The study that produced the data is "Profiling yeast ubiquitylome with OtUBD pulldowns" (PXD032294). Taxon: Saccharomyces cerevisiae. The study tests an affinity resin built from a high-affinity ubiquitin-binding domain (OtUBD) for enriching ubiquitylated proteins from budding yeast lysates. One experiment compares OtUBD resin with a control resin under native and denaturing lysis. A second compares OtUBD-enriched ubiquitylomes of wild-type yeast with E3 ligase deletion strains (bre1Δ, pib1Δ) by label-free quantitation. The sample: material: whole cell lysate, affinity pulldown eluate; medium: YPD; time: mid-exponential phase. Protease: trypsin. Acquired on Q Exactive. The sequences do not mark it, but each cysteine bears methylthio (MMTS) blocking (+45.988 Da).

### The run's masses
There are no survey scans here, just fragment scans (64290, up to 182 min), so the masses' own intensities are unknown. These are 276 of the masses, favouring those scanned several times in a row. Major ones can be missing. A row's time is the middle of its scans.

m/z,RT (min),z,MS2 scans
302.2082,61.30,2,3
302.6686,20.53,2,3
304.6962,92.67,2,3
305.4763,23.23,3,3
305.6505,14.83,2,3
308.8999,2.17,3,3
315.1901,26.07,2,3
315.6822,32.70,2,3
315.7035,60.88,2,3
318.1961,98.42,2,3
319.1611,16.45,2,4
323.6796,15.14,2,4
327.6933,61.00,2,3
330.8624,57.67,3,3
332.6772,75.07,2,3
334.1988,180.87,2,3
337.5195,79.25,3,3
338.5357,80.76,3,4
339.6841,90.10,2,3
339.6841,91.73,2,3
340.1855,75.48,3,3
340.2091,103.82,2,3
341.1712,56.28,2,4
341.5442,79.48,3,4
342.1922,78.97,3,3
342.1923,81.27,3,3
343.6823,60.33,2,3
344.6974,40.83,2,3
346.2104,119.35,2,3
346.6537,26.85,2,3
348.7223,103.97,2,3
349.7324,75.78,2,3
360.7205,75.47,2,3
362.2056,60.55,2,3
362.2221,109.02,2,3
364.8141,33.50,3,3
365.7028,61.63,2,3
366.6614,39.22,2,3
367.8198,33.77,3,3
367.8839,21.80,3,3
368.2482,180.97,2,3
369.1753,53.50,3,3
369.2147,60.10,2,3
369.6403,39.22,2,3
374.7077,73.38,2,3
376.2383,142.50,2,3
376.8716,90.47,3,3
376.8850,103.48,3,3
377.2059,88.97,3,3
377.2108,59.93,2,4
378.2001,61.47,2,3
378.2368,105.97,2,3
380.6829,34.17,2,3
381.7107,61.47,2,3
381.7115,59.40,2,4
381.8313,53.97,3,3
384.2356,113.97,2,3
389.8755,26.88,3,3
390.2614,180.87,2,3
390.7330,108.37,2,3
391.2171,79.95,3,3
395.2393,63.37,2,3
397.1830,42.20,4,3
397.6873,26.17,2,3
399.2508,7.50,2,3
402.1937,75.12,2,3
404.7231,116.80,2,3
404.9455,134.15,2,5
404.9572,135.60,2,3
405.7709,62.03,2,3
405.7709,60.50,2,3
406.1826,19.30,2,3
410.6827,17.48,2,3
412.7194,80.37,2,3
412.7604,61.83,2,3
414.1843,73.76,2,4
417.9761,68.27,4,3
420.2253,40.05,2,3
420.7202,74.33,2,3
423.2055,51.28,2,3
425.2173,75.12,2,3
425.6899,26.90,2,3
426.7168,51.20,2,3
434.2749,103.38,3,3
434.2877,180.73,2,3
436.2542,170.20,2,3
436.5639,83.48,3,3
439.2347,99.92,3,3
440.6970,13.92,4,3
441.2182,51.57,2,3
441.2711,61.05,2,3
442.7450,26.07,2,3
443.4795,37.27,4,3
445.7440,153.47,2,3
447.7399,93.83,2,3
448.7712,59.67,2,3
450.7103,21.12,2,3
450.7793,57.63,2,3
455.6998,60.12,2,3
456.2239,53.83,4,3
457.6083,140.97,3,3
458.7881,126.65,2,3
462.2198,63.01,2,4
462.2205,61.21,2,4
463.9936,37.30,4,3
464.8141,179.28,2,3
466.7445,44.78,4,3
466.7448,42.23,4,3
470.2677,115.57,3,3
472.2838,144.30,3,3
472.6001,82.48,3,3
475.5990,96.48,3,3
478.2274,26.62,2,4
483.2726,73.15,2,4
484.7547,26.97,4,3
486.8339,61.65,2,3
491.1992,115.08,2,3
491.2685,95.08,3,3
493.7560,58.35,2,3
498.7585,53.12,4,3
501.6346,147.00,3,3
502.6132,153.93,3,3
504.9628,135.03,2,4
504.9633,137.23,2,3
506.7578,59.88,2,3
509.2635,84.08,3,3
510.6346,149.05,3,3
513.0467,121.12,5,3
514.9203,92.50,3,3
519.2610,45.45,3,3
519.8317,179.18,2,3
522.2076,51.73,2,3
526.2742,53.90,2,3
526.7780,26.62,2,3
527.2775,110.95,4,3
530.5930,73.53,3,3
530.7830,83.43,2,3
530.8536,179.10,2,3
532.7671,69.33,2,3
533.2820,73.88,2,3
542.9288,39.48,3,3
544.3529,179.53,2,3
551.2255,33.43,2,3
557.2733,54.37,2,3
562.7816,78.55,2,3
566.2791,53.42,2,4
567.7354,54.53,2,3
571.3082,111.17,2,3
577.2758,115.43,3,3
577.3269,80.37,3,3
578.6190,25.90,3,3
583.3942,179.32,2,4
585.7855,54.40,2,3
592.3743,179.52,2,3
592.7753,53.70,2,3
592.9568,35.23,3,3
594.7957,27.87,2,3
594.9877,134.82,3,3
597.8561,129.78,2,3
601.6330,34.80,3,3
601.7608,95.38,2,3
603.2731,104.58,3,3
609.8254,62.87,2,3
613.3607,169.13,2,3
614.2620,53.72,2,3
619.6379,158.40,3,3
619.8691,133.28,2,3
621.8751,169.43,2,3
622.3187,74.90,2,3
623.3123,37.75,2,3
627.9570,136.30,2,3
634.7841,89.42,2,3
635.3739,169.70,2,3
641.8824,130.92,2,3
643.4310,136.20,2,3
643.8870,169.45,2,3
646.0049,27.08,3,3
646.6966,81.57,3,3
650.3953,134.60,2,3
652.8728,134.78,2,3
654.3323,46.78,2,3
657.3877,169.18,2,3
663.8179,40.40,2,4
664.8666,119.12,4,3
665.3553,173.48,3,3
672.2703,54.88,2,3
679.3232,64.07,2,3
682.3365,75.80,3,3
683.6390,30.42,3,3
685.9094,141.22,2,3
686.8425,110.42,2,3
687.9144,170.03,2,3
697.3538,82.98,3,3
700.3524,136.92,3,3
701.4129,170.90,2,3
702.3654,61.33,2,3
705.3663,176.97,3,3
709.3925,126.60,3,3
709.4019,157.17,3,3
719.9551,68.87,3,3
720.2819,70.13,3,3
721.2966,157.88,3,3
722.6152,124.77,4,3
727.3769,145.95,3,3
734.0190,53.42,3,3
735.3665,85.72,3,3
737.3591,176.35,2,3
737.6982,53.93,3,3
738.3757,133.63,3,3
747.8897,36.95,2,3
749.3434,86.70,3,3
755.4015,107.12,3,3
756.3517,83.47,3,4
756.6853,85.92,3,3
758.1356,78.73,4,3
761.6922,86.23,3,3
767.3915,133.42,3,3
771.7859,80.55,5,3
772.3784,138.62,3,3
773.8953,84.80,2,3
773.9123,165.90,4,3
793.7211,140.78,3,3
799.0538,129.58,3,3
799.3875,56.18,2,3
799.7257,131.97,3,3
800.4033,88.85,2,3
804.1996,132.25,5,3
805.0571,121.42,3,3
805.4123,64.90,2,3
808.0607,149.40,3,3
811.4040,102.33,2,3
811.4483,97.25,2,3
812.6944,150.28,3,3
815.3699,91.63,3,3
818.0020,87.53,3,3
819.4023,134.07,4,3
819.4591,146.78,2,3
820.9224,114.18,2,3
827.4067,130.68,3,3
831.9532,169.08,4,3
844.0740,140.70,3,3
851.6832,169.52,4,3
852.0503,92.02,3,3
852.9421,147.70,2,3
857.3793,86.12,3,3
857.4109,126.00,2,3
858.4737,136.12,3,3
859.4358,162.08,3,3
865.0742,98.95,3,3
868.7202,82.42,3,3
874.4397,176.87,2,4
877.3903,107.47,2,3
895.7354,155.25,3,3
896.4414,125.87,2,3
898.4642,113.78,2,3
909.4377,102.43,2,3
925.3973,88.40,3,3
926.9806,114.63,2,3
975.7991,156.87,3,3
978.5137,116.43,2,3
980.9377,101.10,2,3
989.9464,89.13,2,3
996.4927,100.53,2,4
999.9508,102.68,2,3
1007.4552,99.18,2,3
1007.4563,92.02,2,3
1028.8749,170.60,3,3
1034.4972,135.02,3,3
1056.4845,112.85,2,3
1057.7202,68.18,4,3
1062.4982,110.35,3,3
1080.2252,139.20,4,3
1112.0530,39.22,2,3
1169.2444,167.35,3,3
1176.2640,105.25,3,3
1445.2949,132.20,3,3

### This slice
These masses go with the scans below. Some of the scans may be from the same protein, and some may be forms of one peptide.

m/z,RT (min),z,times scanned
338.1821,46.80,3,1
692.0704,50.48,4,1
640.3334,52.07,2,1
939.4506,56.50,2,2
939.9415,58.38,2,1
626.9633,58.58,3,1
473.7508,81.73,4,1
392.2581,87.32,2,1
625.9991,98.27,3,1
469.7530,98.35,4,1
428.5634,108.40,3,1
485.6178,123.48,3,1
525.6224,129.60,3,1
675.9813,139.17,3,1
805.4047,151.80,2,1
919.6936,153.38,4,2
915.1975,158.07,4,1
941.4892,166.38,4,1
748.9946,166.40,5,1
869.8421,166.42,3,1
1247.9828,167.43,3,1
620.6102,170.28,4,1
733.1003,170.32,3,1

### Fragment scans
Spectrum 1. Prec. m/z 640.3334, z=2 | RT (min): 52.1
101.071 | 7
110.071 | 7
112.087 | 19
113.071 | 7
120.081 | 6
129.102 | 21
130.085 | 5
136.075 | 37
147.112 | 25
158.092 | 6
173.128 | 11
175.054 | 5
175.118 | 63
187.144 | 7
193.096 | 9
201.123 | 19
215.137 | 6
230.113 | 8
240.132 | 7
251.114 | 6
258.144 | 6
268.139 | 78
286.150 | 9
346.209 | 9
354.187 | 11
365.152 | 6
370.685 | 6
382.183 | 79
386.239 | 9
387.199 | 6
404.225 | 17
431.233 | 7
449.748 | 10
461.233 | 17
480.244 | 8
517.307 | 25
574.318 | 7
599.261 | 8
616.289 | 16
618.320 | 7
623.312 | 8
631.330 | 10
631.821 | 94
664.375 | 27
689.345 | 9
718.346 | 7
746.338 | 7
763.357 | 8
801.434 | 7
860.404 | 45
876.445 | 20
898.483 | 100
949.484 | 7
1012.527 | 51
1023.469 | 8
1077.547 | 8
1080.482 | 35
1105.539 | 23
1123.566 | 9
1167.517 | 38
Fragment ions:
175.118,y1+
404.225,y3+
517.307,y4+
664.375,y5+
801.434,y6+
898.483,y7+
449.748,y7++
1012.527,y8+
268.139,b2+
382.183,b3+
616.289,b5+
763.357,b6+
876.445,b7+
1105.539,b9+
158.092,y1-NH3+
286.150,y2-NH3+
387.199,y3-NH3+
251.114,b2-NH3+
365.152,b3-NH3+
599.261,b5-NH3+
746.338,b6-NH3+
480.244,b8-H2O++
354.187,a3+
631.330,p-H2O++
631.821,p-NH3++
187.144,LT-CO internal
215.137,LT internal
230.113,TQ internal
101.071,imm. Q
110.071,imm. H
112.087,imm. R-NH3
120.081,imm. F
Top hit: (-17.03)-QRNPHFLTQR
Assignment confidence: very high, 99%

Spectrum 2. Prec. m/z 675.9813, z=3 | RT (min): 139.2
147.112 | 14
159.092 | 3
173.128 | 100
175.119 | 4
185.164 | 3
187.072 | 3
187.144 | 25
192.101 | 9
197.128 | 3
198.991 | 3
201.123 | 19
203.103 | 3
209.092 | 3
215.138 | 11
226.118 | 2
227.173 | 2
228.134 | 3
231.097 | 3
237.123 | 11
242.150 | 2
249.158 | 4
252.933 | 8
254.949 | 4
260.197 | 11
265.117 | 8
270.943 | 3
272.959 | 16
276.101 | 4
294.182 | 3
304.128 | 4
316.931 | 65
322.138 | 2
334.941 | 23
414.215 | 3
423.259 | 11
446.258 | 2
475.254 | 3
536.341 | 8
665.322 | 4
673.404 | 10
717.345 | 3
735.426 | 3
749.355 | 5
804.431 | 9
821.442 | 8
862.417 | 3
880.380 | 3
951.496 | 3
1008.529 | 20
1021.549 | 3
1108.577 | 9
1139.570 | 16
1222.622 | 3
Fragment ions:
147.112,y1+
260.197,y2+
423.259,y3+
536.341,y4+
673.404,y5+
804.431,y6+
951.496,y7+
1008.529,y8+
1139.570,y9+
201.123,b2+
173.128,a2+
237.123,YT-CO internal
265.117,YT internal
276.101,GM(+15.99)A internal
304.128,YTG-H2O internal
322.138,YTG internal
414.215,HLY internal
Top hit: SIYTGM(+15.99)AM(+15.99)MGFMHLYLK
Assignment confidence: high, 95%

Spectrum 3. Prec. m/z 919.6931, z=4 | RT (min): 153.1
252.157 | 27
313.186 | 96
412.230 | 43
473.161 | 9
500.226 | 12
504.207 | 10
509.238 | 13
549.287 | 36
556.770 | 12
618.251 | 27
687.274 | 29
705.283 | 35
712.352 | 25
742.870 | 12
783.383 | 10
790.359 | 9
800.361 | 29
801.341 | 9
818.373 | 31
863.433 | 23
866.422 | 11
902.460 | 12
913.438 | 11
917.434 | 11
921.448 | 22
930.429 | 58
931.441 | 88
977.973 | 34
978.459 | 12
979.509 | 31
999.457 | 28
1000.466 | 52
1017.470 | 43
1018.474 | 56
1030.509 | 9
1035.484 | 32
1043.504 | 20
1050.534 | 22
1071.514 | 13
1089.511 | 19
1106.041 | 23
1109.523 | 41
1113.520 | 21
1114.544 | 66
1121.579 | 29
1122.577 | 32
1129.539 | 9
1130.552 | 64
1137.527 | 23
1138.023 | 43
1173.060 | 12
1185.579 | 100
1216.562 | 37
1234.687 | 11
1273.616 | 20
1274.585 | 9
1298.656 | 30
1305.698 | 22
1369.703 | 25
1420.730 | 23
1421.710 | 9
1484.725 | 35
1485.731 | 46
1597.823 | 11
Fragment ions:
412.230,y3+
549.287,y4+
712.352,y5+
783.383,y6+
1043.504,y8+
1114.544,y9+
1185.579,y10+
1298.656,y11+
1369.703,y12+
1484.725,y13+
742.870,y13++
1597.823,y14+
863.433,y15++
977.973,y17++
1035.484,y18++
1137.527,y20++
1173.060,y21++
1216.562,y22++
313.186,b3+
930.429,b9+
1017.470,b10+
1130.552,b11+
866.422,y7-CH4SO+
979.509,y8-CH4SO+
1121.579,y10-CH4SO+
1305.698,y12-CH4SO+
1420.730,y13-CH4SO+
999.457,b10-H2O+
1113.520,b11-NH3+
473.161,DNDQ internal
504.207,PN(+0.98)GAY internal
618.251,PN(+0.98)GAYN internal
1000.466,b10-H2O+ 13C
1018.474,b10+ 13C
1122.577,y10-CH4SO+ 13C
1138.023,y20++ 13C
1485.731,y13+ 13C
Top hit: VNVPN(+0.98)GAYNSLISAGFDNDQIDAIAAIM(+15.99)AYHHQK at M+1
Assignment confidence: moderate, 80%
Competing matches: VNVPNGAYN(+0.98)SLISAGFDNDQIDAIAAIM(+15.99)AYHHQK at M+1 [very low, 5%]

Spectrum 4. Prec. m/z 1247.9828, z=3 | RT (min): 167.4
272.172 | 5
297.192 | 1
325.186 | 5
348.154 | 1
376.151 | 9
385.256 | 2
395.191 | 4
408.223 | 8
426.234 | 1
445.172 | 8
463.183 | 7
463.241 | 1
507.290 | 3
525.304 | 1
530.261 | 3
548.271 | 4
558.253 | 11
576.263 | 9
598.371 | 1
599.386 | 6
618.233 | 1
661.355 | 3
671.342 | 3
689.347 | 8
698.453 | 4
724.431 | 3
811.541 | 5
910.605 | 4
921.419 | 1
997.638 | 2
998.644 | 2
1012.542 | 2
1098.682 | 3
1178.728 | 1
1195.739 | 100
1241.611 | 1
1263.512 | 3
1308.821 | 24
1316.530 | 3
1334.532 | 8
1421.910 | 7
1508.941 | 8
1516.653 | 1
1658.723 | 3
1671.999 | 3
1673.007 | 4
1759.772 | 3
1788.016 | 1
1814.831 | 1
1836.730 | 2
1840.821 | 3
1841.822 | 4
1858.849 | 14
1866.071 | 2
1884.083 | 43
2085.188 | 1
Fragment ions:
272.172,y2+
385.256,y3+
599.386,y5+
698.453,y6+
811.541,y7+
910.605,y8+
997.638,y9+
1098.682,y10+
1195.739,y11+
598.371,y11++
1308.821,y12+
1421.910,y13+
1508.941,y14+
1671.999,y15+
1884.083,y17+
618.233,b6+
1263.512,b12+
1334.532,b13+
1658.723,b16+
1759.772,b17+
1858.849,b18+
1866.071,y17-H2O+
1316.530,b13-H2O+
1840.821,b18-H2O+
1841.822,b18-NH3+
921.419,b18-NH3++
297.192,KAP internal
325.186,PNI internal
376.151,PDY internal
426.234,PNIT internal
463.183,PDYS internal
525.304,PNITV internal
576.263,PDYSI internal
689.347,PDYSII internal
998.644,y9+ 13C
1673.007,y15+ 13C
Top hit: VDSNSDN(+0.98)NSSNKAPNITVPDYSIIPTSVLVTLLPR
Assignment confidence: very low, 30%
Competing matches: VDSNSDNN(+0.98)SSNKAPNITVPDYSIIPTSVLVTLLPR [very low, 30%]; VDSNSDNNSSN(+0.98)KAPNITVPDYSIIPTSVLVTLLPR [very low, 30%]

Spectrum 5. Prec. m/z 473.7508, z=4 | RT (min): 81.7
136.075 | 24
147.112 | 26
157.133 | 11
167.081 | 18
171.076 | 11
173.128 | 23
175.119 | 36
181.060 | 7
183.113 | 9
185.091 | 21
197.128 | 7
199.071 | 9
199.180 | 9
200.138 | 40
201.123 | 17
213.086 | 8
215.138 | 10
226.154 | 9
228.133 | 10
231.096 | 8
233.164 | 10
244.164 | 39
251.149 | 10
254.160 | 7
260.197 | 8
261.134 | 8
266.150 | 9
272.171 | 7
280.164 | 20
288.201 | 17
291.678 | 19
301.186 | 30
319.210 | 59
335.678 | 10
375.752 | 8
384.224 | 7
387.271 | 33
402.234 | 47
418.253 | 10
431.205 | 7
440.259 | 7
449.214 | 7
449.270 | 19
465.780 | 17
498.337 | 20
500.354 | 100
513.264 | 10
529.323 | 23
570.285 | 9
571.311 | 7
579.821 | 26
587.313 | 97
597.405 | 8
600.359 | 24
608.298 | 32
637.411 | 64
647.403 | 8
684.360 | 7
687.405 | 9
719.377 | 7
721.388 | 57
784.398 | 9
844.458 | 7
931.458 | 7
Fragment ions:
147.112,y1+
244.164,y2+
301.186,y3+
402.234,y4+
587.313,y6+
254.160,b2+
529.323,b4+
600.359,b5+
449.270,b8++
579.821,b11++
226.154,y2-H2O+
384.224,y4-H2O+
513.264,y5-NH3+
570.285,y6-NH3+
931.458,y10-CH4SO+
291.678,b5-H2O++
440.259,b8-H2O++
571.311,b11-NH3++
Top hit: RPFKAPSLFGGM(+15.99)GQTGPK
Assignment confidence: very high, 99%

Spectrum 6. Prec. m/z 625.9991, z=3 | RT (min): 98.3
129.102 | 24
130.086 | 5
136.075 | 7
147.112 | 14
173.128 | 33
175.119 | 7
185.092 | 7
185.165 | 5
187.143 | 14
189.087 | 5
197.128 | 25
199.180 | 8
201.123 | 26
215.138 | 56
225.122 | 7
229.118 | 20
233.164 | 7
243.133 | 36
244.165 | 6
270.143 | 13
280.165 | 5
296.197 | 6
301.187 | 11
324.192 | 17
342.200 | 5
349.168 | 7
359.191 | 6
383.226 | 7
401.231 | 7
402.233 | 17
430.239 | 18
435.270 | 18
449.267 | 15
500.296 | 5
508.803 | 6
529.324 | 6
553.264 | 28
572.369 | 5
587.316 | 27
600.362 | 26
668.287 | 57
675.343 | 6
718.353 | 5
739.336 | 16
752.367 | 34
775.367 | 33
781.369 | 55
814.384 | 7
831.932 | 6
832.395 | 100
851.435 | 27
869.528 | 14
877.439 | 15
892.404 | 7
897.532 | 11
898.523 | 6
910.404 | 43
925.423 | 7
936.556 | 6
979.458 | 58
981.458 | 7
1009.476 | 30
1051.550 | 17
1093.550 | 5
Compared with scan 5, this peptide measures about 16.00 Da lighter. Shared peaks include scan 5's b4+, b5+, b8++, y1+, y2+, y3+, y4+ and y6+.
Fragment ions:
147.112,y1+
244.165,y2+
301.187,y3+
402.233,y4+
587.316,y6+
718.353,y7+
775.367,y8+
832.395,y9+
979.458,y10+
401.231,b3+
529.324,b4+
600.362,b5+
897.532,b8+
449.267,b8++
129.102,y1-H2O+
130.086,y1-NH3+
814.384,y9-H2O+
851.435,y17-H2O++
383.226,b3-H2O+
869.528,a8+
Top hit: RPFKAPSLFGGMGQTGPK
Assignment confidence: very high, 99%

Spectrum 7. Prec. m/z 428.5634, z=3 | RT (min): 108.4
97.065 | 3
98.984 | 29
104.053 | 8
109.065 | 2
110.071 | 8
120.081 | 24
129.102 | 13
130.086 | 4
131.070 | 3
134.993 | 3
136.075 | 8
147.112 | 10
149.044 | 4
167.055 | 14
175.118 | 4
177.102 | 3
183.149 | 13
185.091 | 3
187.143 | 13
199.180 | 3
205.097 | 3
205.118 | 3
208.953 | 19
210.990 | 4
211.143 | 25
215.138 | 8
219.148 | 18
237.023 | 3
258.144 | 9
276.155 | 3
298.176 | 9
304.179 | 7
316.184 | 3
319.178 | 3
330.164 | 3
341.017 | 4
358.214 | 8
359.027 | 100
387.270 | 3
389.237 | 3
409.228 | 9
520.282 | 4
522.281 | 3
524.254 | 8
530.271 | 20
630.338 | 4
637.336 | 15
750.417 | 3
Fragment ions:
175.118,y1+
409.228,y3+
205.118,y3++
524.254,y4+
637.336,y5+
750.417,y6+
330.164,b3+
110.071,imm. H
120.081,imm. F
Top hit: ESLGFLLDHPR
Assignment confidence: very high, 99%

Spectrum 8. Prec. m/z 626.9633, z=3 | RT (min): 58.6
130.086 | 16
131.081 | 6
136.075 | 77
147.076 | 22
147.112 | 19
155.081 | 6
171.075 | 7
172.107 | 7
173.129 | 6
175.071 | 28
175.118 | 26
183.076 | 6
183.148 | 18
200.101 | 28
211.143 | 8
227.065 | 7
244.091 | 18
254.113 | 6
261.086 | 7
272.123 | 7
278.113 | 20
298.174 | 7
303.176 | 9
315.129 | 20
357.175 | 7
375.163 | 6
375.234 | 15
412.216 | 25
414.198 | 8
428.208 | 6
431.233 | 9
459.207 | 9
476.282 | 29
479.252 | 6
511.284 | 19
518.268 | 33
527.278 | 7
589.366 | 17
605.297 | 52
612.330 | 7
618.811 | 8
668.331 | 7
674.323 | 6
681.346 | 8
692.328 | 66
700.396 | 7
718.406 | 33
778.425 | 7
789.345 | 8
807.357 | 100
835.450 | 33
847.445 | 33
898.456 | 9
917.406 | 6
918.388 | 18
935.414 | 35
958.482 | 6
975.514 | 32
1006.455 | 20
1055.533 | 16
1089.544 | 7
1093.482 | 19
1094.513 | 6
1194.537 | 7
Fragment ions:
175.118,y1+
303.176,y2+
431.233,y3+
518.268,y4+
605.297,y5+
692.328,y6+
807.357,y7+
935.414,y8+
1006.455,y9+
1093.482,y10+
1194.537,y11+
175.071,b2+
272.123,b3+
674.323,y6-H2O+
789.345,y7-H2O+
917.406,y8-H2O+
918.388,y8-NH3+
459.207,y8-H2O++
254.113,b3-H2O+
147.076,a2+
172.107,AQ-CO internal
183.148,PL-CO internal
200.101,AQ internal
211.143,PL internal
244.091,QN(+0.98) internal
298.174,SPL internal
315.129,AQN(+0.98) internal
412.216,PLSN internal
511.284,PLSNV internal
612.330,PLSNVT internal
Top hit: SSPLSNVTSAQN(+0.98)SSSQQR
Assignment confidence: very high, 99%

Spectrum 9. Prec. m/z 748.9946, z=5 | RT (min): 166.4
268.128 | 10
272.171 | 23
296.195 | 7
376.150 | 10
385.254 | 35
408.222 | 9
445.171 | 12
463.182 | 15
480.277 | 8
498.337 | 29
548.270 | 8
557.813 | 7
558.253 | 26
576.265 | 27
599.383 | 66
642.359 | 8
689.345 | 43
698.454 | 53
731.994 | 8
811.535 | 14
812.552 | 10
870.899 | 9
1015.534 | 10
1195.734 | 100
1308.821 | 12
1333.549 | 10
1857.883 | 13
Fragment ions:
272.171,y2+
385.254,y3+
498.337,y4+
599.383,y5+
698.454,y6+
811.535,y7+
1195.734,y11+
1308.821,y12+
1333.549,b13+
376.150,PDY internal
463.182,PDYS internal
576.265,PDYSI internal
689.345,PDYSII internal
Top hit: VDSNSDNNSSNKAPNITVPDYSIIPTSVLVTLLPR
Assignment confidence: high, 90%

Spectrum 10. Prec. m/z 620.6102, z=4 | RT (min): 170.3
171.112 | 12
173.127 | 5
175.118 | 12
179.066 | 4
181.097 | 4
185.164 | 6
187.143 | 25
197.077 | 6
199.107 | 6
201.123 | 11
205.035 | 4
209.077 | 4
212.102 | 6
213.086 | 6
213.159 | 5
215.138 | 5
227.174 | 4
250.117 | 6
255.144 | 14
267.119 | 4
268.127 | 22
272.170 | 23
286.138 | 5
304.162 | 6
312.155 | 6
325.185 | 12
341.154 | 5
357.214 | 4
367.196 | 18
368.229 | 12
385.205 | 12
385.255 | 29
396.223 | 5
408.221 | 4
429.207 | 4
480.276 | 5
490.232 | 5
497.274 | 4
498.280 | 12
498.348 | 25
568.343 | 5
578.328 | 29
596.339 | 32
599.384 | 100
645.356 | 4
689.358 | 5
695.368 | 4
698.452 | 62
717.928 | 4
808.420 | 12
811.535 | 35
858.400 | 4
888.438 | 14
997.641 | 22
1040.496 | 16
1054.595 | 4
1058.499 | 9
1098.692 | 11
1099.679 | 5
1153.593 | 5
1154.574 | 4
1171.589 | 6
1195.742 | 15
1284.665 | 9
Compared with scan 9, the neutral mass is about 1261.52 Da lighter. The peaks in common include that scan's y2+, y3+, y4+, y5+, y6+, y7+ and y11+.
Fragment ions:
175.118,y1+
272.170,y2+
385.255,y3+
498.348,y4+
599.384,y5+
698.452,y6+
811.535,y7+
997.641,y9+
1098.692,y10+
1195.742,y11+
396.223,b4+
497.274,b5+
596.339,b6+
808.420,b8+
1058.499,b10+
1171.589,b11+
1284.665,b12+
368.229,y3-NH3+
578.328,b6-H2O+
1040.496,b10-H2O+
1153.593,b11-H2O+
1154.574,b11-NH3+
255.144,a3+
568.343,a6+
171.112,PT-CO internal
173.127,TV-CO internal
181.097,PT-H2O internal
185.164,VL-CO internal
187.143,IT-CO internal
199.107,PT internal
201.123,TV internal
212.102,PN internal
213.086,PD internal
213.159,VL internal
215.138,IT internal
227.174,II internal
268.127,PTS-H2O internal
286.138,PTS internal
312.155,VPD internal
325.185,PNI internal
385.205,PTSV internal
Top hit: APNITVPDYSIIPTSVLVTLLPR
Assignment confidence: very high, 99%

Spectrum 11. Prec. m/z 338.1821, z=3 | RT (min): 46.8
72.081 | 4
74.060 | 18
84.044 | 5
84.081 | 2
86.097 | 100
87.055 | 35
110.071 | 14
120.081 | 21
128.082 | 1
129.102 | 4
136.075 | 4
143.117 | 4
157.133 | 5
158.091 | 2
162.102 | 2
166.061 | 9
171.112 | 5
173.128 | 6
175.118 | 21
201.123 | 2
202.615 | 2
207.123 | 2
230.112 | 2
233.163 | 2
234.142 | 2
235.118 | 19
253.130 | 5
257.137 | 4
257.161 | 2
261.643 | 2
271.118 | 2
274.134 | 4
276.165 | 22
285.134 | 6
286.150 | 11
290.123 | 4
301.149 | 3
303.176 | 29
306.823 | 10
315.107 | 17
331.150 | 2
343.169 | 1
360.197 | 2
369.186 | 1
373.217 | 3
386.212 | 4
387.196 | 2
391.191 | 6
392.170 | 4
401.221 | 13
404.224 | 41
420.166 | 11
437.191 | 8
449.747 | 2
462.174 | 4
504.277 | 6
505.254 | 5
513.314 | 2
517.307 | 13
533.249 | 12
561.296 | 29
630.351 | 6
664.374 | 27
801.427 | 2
Compared with scan 1, the neutral mass is about 267.13 Da lighter. Shared peaks include that scan's y1+, y3+, y4+, y5+, y6+ and y7++.
Fragment ions:
175.118,y1+
303.176,y2+
404.224,y3+
202.615,y3++
517.307,y4+
664.374,y5+
801.427,y6+
401.221,y6++
449.747,y7++
158.091,y1-NH3+
286.150,y2-NH3+
386.212,y3-H2O+
387.196,y3-NH3+
331.150,b3-H2O+
87.055,a1+
207.123,PH-CO internal
230.112,TQ internal
235.118,PH internal
257.137,HF-CO internal
285.134,HF internal
74.060,imm. T
84.044,imm. Q-NH3
86.097,imm. L/I
110.071,imm. H
120.081,imm. F
Top hit: NPHFLTQR
Assignment confidence: very high, 99%

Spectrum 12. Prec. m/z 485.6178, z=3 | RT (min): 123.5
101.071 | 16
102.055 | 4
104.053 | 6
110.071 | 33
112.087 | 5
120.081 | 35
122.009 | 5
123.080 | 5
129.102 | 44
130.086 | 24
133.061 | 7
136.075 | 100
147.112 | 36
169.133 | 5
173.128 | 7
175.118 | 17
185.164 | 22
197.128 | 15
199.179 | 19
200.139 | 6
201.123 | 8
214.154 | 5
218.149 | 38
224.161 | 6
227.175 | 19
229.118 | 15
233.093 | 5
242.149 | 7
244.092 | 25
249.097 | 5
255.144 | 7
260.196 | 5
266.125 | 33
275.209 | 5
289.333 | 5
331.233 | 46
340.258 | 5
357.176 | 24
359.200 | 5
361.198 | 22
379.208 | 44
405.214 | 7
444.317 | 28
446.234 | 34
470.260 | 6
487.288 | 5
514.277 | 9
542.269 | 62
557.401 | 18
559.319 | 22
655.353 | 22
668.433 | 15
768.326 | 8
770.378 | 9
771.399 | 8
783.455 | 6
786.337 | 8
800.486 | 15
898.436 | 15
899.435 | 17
Fragment ions:
147.112,y1+
218.149,y2+
331.233,y3+
444.317,y4+
557.401,y5+
800.486,y7+
266.125,b2+
379.208,b3+
542.269,b4+
655.353,b5+
770.378,b6+
898.436,b7+
129.102,y1-H2O+
130.086,y1-NH3+
200.139,y2-H2O+
201.123,y2-NH3+
668.433,y6-NH3+
783.455,y7-NH3+
249.097,b2-NH3+
361.198,b3-H2O+
514.277,a4+
199.179,LI-CO internal
214.154,QI-CO internal
227.175,LI internal
229.118,LD internal
242.149,QI internal
244.092,DQ internal
340.258,LIL internal
357.176,LDQ internal
405.214,QIY internal
470.260,LDQL internal
101.071,imm. Q
110.071,imm. H
136.075,imm. Y
899.435,b7+ 13C
Top hit: HQIYLDQLILAK
Assignment confidence: very high, 99%
Likely interfering peptide: DFGHLESILSSPR [z=3] - y1+ 175.118, y3+ 359.200, y4+ 446.234, y5+ 559.319, b7+ 786.337

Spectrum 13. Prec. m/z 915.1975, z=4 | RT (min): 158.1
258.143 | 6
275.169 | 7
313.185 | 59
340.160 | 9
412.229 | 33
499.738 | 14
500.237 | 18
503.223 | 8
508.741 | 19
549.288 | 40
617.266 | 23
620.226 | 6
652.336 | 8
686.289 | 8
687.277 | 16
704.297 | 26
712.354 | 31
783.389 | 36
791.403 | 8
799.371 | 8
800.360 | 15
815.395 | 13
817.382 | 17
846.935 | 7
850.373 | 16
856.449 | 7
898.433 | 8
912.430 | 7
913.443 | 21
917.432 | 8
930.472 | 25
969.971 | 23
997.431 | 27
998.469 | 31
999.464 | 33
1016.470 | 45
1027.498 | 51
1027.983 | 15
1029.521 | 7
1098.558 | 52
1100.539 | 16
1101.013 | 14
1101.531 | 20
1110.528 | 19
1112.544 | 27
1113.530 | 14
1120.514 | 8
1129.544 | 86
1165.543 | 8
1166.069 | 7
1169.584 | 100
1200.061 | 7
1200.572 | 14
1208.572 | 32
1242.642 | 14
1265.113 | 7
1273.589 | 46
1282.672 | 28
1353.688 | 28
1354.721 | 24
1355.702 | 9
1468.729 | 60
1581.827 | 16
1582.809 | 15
Fragment ions:
275.169,y2+
412.229,y3+
549.288,y4+
712.354,y5+
783.389,y6+
1027.498,y8+
1098.558,y9+
1169.584,y10+
1282.672,y11+
1353.688,y12+
1468.729,y13+
1581.827,y14+
791.403,y14++
969.971,y17++
1101.013,y19++
1208.572,y22++
1265.113,y23++
313.185,b3+
652.336,b7+
815.395,b8+
1016.470,b10+
1129.544,b11+
1242.642,b12+
258.143,y2-NH3+
846.935,y15-NH3++
1120.514,y20-H2O++
1200.061,y22-NH3++
912.430,b9-NH3+
998.469,b10-H2O+
999.464,b10-NH3+
1112.544,b11-NH3+
340.160,PNGA internal
503.223,PNGAY internal
617.266,PNGAYN internal
1200.572,y22-NH3++ 13C
Top hit: VNVPNGAYNSLISAGFDNDQIDAIAAIMAYHHQK
Assignment confidence: very high, 99%

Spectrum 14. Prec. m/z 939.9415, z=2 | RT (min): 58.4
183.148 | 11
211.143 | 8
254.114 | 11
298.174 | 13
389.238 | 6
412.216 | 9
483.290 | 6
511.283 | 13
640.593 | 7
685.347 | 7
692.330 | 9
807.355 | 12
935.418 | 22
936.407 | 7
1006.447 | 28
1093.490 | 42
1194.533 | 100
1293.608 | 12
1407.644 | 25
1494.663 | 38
Same neutral mass as scan 8, at another charge and at about the same time. The peaks in common include scan 8's y6+, y7+, y8+, y9+, y10+ and y11+.
Fragment ions:
692.330,y6+
807.355,y7+
935.418,y8+
1006.447,y9+
1093.490,y10+
1194.533,y11+
1293.608,y12+
1407.644,y13+
1494.663,y14+
685.347,b7+
254.114,b3-H2O+
183.148,PL-CO internal
211.143,PL internal
298.174,SPL internal
412.216,PLSN internal
511.283,PLSNV internal
Top hit: SSPLSNVTSAQN(+0.98)SSSQQR
Assignment confidence: high, 95%

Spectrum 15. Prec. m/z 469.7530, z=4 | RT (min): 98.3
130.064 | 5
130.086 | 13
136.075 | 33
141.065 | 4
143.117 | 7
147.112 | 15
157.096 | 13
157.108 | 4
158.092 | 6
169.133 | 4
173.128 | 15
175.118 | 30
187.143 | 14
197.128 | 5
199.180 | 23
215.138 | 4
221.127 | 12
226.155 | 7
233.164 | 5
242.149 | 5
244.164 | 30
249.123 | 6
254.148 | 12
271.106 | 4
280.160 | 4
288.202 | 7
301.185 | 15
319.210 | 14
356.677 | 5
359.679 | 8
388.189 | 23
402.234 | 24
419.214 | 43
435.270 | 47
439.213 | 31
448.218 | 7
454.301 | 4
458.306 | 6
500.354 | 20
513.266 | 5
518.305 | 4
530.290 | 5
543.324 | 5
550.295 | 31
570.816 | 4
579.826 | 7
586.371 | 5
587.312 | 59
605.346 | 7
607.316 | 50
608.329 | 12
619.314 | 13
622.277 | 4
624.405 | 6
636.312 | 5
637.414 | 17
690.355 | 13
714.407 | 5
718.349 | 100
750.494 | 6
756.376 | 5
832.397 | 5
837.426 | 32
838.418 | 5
Same neutral mass as scan 6, in a different charge state and at about the same time. The peaks in common include scan 6's y1+, y2+, y3+, y4+, y6+, y7+ and y9+.
Fragment ions:
147.112,y1+
244.164,y2+
301.185,y3+
402.234,y4+
530.290,y5+
587.312,y6+
718.349,y7+
359.679,y7++
388.189,y8++
832.397,y9+
579.826,b11++
130.086,y1-NH3+
226.155,y2-H2O+
513.266,y5-NH3+
570.816,b11-H2O++
Top hit: RPFKAPSLFGGMGQTGPK
Assignment confidence: very high, 99%

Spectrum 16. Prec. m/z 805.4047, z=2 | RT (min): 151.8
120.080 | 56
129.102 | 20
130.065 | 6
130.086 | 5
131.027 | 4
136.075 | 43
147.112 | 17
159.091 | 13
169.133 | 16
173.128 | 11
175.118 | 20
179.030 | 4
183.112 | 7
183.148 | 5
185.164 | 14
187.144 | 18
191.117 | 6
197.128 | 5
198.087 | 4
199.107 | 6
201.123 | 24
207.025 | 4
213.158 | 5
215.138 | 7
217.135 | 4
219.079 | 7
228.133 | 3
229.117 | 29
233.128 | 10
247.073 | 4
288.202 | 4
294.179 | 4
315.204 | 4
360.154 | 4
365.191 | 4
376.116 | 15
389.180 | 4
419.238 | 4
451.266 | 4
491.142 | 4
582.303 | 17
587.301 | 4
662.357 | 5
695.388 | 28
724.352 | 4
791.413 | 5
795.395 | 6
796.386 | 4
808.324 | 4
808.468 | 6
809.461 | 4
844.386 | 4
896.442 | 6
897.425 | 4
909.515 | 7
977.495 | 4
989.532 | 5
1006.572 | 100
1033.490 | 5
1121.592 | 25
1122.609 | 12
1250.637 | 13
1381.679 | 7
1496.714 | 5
Fragment ions:
175.118,y1+
288.202,y2+
451.266,y3+
582.303,y4+
695.388,y5+
808.468,y6+
909.515,y7+
1006.572,y8+
1121.592,y9+
1250.637,y10+
1381.679,y11+
1496.714,y12+
229.117,b2+
360.154,b3+
201.123,a2+
796.386,p-H2O++
187.144,TI-CO internal
197.128,TI-H2O internal
199.107,PT internal
215.138,TI internal
219.079,DM-CO internal
247.073,DM internal
376.116,DME internal
491.142,DMED internal
136.075,imm. Y
Top hit: IDMEDPTIIMYIR
Assignment confidence: very high, 99%

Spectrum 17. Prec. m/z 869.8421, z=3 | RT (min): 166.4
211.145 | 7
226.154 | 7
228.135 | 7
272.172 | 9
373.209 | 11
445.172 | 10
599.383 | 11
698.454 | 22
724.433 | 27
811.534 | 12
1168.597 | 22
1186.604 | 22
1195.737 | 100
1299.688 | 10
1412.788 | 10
Compared with scan 10, this peptide measures about 128.09 Da heavier. Shared peaks include scan 10's y2+, y5+, y6+, y7+ and y11+. Moved by the same mass: that scan's b6+ to 724.433 (b7+ here), b10+ to 1186.604 (b11+ here), b11+ to 1299.688 (b12+ here), b12+ to 1412.788 (b13+ here).
Fragment ions:
272.172,y2+
599.383,y5+
698.454,y6+
811.534,y7+
1195.737,y11+
724.433,b7+
1186.604,b11+
1299.688,b12+
1412.788,b13+
1168.597,b11-H2O+
211.145,IP internal
228.135,NI internal
Top hit: KAPNITVPDYSIIPTSVLVTLLPR
Assignment confidence: high, 90%

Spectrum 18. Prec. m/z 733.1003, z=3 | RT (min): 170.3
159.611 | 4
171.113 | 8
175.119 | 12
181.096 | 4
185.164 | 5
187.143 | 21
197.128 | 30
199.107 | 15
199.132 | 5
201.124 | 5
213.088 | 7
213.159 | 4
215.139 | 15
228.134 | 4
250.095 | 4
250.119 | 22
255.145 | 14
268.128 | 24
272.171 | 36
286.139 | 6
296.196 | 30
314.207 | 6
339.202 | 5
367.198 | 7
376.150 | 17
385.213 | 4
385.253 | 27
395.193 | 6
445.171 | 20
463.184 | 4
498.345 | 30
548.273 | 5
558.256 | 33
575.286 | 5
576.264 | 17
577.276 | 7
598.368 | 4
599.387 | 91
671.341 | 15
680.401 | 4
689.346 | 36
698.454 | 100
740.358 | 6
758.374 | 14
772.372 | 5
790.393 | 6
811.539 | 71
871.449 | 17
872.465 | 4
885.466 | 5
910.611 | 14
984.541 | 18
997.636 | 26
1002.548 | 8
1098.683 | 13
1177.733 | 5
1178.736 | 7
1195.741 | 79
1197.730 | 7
Relative to scan 10, the neutral mass is about 282.13 Da lighter. Recurring here: that scan's y3+, y4+, y5+, y6+, y7+, y9+, y10+ and y11+. Moved by the same mass: scan 10's b5+ to 215.139 (b2+ here), b6+ to 314.207 (b3+ here), b12+ to 1002.548 (b9+ here).
Fragment ions:
175.119,y1+
272.171,y2+
385.253,y3+
498.345,y4+
599.387,y5+
698.454,y6+
811.539,y7+
910.611,y8+
997.636,y9+
1098.683,y10+
1195.741,y11+
598.368,y11++
215.139,b2+
314.207,b3+
689.346,b6+
1002.548,b9+
255.145,y2-NH3+
1177.733,y11-H2O+
197.128,b2-H2O+
296.196,b3-H2O+
671.341,b6-H2O+
758.374,b7-H2O+
871.449,b8-H2O+
984.541,b9-H2O+
187.143,a2+
171.113,PT-CO internal
181.096,PT-H2O internal
185.164,VL-CO internal
199.107,PT internal
201.124,TV internal
213.088,PD internal
213.159,VL internal
268.128,PTS-H2O internal
286.139,PTS internal
376.150,PDY internal
463.184,PDYS internal
576.264,PDYSI internal
1178.736,y11-H2O+ 13C
Top hit: ITVPDYSIIPTSVLVTLLPR
Assignment confidence: very high, 99%

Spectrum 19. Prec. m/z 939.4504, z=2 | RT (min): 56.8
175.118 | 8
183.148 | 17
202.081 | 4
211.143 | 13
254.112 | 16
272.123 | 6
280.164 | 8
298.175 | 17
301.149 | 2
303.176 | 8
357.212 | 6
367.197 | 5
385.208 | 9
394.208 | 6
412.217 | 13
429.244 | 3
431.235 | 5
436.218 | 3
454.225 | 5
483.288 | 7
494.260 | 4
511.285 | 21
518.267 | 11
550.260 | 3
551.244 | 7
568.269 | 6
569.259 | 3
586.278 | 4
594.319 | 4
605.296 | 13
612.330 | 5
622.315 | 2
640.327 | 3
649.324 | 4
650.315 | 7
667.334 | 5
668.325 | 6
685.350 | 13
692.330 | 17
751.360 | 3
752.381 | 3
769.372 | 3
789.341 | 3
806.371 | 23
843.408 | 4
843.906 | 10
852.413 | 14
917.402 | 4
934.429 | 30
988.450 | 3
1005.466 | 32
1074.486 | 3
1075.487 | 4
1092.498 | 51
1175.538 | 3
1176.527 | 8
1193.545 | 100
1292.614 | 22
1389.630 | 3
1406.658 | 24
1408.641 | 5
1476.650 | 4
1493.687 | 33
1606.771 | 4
Compared with scan 8, the neutral mass is about 0.98 Da lighter. Shared peaks include scan 8's b3+, y1+, y2+, y3+, y4+, y5+ and y6+. Shifted by that mass: that scan's y7+ to 806.371, y8+ to 934.429, y9+ to 1005.466, y10+ to 1092.498, y11+ to 1193.545.
Fragment ions:
175.118,y1+
303.176,y2+
431.235,y3+
518.267,y4+
605.296,y5+
692.330,y6+
806.371,y7+
934.429,y8+
1005.466,y9+
1092.498,y10+
1193.545,y11+
1292.614,y12+
1406.658,y13+
1493.687,y14+
1606.771,y15+
852.413,y16++
272.123,b3+
385.208,b4+
586.278,b6+
685.350,b7+
789.341,y7-NH3+
917.402,y8-NH3+
1074.486,y10-H2O+
1175.538,y11-H2O+
1176.527,y11-NH3+
1389.630,y13-NH3+
1476.650,y14-NH3+
843.408,y16-H2O++
843.906,y16-NH3++
254.112,b3-H2O+
367.197,b4-H2O+
454.225,b5-H2O+
568.269,b6-H2O+
569.259,b6-NH3+
667.334,b7-H2O+
668.325,b7-NH3+
769.372,b8-NH3+
357.212,a4+
183.148,PL-CO internal
202.081,SN internal
211.143,PL internal
280.164,SPL-H2O internal
298.175,SPL internal
301.149,SNV internal
412.217,PLSN internal
511.285,PLSNV internal
612.330,PLSNVT internal
Top hit: SSPLSNVTSAQNSSSQQR
Assignment confidence: very high, 99%

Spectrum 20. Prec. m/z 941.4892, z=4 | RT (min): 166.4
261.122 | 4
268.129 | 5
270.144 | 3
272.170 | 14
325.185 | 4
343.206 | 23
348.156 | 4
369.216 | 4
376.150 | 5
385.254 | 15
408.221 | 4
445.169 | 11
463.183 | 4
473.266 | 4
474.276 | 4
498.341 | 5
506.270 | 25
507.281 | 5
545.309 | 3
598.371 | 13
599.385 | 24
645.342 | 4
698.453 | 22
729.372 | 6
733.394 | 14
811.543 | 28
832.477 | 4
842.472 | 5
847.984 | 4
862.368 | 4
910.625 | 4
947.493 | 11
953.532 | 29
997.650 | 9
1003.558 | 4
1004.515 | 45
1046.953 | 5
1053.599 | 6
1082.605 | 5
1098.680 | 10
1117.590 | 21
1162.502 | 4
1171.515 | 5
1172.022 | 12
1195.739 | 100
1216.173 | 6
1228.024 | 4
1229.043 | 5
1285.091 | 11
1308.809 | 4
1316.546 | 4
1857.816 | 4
Fragment ions:
272.170,y2+
385.254,y3+
498.341,y4+
599.385,y5+
698.453,y6+
811.543,y7+
910.625,y8+
997.650,y9+
1098.680,y10+
1195.739,y11+
598.371,y11++
1308.809,y12+
953.532,y17++
1053.599,y19++
1171.515,b22++
1316.546,b13-NH3+
1162.502,b22-H2O++
325.185,PNI internal
1172.022,b22++ 13C
Top hit: VDSNSDNNSSNKAPNITVPDYSIIPTSVLVTLLPR, carrying a sodium ion in place of a proton (+21.982 Da) at an undetermined site
Assignment confidence: low, 40%

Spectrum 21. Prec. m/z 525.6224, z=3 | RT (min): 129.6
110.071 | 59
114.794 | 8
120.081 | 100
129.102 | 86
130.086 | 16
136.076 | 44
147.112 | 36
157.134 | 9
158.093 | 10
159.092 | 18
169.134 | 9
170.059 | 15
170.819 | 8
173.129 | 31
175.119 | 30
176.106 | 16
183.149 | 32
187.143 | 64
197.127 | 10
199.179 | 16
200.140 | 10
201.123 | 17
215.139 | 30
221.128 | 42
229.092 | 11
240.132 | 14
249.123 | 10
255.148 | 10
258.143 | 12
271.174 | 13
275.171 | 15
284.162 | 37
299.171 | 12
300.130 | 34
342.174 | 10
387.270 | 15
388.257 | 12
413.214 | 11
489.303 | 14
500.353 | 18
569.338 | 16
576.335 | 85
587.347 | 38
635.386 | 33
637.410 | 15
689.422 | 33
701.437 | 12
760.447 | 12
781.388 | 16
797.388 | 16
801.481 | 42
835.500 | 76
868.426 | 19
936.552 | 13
Fragment ions:
147.112,y1+
275.171,y2+
388.257,y3+
489.303,y4+
576.335,y5+
689.422,y6+
760.447,y7+
249.123,b2+
129.102,y1-H2O+
130.086,y1-NH3+
258.143,y2-NH3+
797.388,b8-H2O+
868.426,b9-H2O+
221.128,a2+
110.071,imm. H
120.081,imm. F
Top hit: TFAHSLASALSTLQK
Assignment confidence: very high, 99%

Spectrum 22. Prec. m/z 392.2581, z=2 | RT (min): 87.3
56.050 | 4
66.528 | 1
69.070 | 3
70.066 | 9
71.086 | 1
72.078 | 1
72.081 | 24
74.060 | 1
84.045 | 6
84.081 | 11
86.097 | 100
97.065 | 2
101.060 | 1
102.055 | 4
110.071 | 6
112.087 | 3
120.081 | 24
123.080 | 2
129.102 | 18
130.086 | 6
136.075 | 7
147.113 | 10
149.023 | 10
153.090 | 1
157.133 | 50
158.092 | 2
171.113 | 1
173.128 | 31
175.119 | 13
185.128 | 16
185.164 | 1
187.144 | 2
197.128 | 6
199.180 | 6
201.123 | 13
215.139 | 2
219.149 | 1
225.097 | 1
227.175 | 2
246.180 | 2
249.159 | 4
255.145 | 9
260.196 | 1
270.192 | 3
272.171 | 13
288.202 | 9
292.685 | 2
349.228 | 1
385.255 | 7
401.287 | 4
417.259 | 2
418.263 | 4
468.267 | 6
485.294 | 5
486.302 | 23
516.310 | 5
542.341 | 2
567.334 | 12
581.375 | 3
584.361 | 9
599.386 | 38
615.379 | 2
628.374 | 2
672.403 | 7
Fragment ions:
175.119,y1+
272.171,y2+
385.255,y3+
486.302,y4+
599.386,y5+
185.128,b2+
158.092,y1-NH3+
255.145,y2-NH3+
581.375,y5-H2O+
157.133,a2+
187.144,LT-CO internal
197.128,LT-H2O internal
199.180,IL-CO internal
215.139,LT internal
227.175,IL internal
70.066,imm. P
74.060,imm. T
86.097,imm. L/I
112.087,imm. R-NH3
Top hit: AILTIPR
Assignment confidence: high, 85%

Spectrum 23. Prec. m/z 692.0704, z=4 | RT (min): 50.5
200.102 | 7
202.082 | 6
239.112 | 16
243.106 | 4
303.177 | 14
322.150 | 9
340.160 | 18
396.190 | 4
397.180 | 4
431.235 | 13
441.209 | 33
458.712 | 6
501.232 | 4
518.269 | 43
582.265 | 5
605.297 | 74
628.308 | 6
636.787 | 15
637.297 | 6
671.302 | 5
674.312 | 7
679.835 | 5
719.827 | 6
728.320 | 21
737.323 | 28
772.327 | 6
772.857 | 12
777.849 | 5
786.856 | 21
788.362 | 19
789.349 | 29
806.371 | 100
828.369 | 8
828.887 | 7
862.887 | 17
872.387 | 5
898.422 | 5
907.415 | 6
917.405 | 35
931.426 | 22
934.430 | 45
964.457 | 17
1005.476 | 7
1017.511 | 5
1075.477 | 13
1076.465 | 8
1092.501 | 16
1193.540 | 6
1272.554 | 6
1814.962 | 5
Relative to scan 19, this peptide measures about 887.37 Da heavier. Shared peaks include that scan's y3+, y4+, y5+, y7+, y8+, y9+, y10+ and y11+. Moved by the same mass: scan 19's b4+ to 1272.554 (b11+ here).
Fragment ions:
303.177,y2+
431.235,y3+
518.269,y4+
605.297,y5+
806.371,y7+
934.430,y8+
1005.476,y9+
1092.501,y10+
1193.540,y11+
340.160,b3+
441.209,b4+
1272.554,b11+
636.787,b11++
737.323,b13++
786.856,b14++
674.312,y6-H2O+
788.362,y7-H2O+
789.349,y7-NH3+
917.405,y8-NH3+
458.712,y8-H2O++
1075.477,y10-NH3+
322.150,b3-H2O+
396.190,b7-NH3++
964.457,b9-H3PO4+
671.302,b12-H2O++
728.320,b13-H2O++
777.849,b14-H2O++
828.369,b15-H2O++
872.387,b16-NH3++
907.415,b17-H2O++
200.102,AQ internal
202.082,SN internal
239.112,TH internal
243.106,QN internal
Top hit: TTHTPNRSS(+79.97)PLSNVTSAQNSSSQQR
Assignment confidence: moderate, 70%
Competing matches: TTHTPNRS(+79.97)SPLSNVTSAQNSSSQQR [very low, 20%]

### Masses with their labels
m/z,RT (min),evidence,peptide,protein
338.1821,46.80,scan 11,NPHFLTQR,MET4
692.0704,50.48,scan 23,TTHTPNRSS(+79.97)PLSNVTSAQNSSSQQR (site uncertain),MET4
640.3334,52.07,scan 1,(-17.03)-QRNPHFLTQR,MET4
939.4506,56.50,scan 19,SSPLSNVTSAQNSSSQQR,MET4
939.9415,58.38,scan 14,SSPLSNVTSAQN(+0.98)SSSQQR,MET4
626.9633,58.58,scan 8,SSPLSNVTSAQN(+0.98)SSSQQR,MET4
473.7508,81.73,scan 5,RPFKAPSLFGGM(+15.99)GQTGPK,PHO88
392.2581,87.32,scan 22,AILTIPR,KAP114
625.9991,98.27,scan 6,RPFKAPSLFGGMGQTGPK,PHO88
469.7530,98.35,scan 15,RPFKAPSLFGGMGQTGPK,PHO88
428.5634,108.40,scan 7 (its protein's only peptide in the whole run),ESLGFLLDHPR,TRK1 (or a close relative) (rests on one peptide)
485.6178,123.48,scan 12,HQIYLDQLILAK,RIC1
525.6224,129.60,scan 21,TFAHSLASALSTLQK,MIG2
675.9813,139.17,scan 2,SIYTGM(+15.99)AM(+15.99)MGFMHLYLK,PHO88
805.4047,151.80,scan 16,IDMEDPTIIMYIR,PHO88
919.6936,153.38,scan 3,VNVPN(+0.98)GAYNSLISAGFDNDQIDAIAAIM(+15.99)AYHHQK at M+1 (uncertain),MET4
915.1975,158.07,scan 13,VNVPNGAYNSLISAGFDNDQIDAIAAIMAYHHQK,MET4
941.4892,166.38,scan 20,VDSNSDNNSSNKAPNITVPDYSIIPTSVLVTLLPR with a sodium ion in place of a proton (+21.982 Da) (unlocalised) (only a guess),"MET4, if the peptide is right"
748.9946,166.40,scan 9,VDSNSDNNSSNKAPNITVPDYSIIPTSVLVTLLPR,MET4
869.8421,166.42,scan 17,KAPNITVPDYSIIPTSVLVTLLPR,MET4
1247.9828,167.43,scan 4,VDSNSDN(+0.98)NSSNKAPNITVPDYSIIPTSVLVTLLPR (site uncertain),MET4
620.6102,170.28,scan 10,APNITVPDYSIIPTSVLVTLLPR,MET4
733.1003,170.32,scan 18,ITVPDYSIIPTSVLVTLLPR,MET4

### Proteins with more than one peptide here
- Scans 1, 3, 4, 8, 9, 10, 11, 13, 14, 17, 18, 19 and 23: 9 peptides of Transcriptional activator of sulfur metabolism MET4 (MET4, P32389). These scans cover residues 194-203, 299-323 and 330-398 of its 672 residues. Scan 20 may belong here too.
- Scans 2, 5, 6, 15 and 16: 3 peptides of SRP-independent targeting protein 3 (PHO88, P38264). These scans cover residues 21-33, 98-114 and 151-168 of its 188 residues.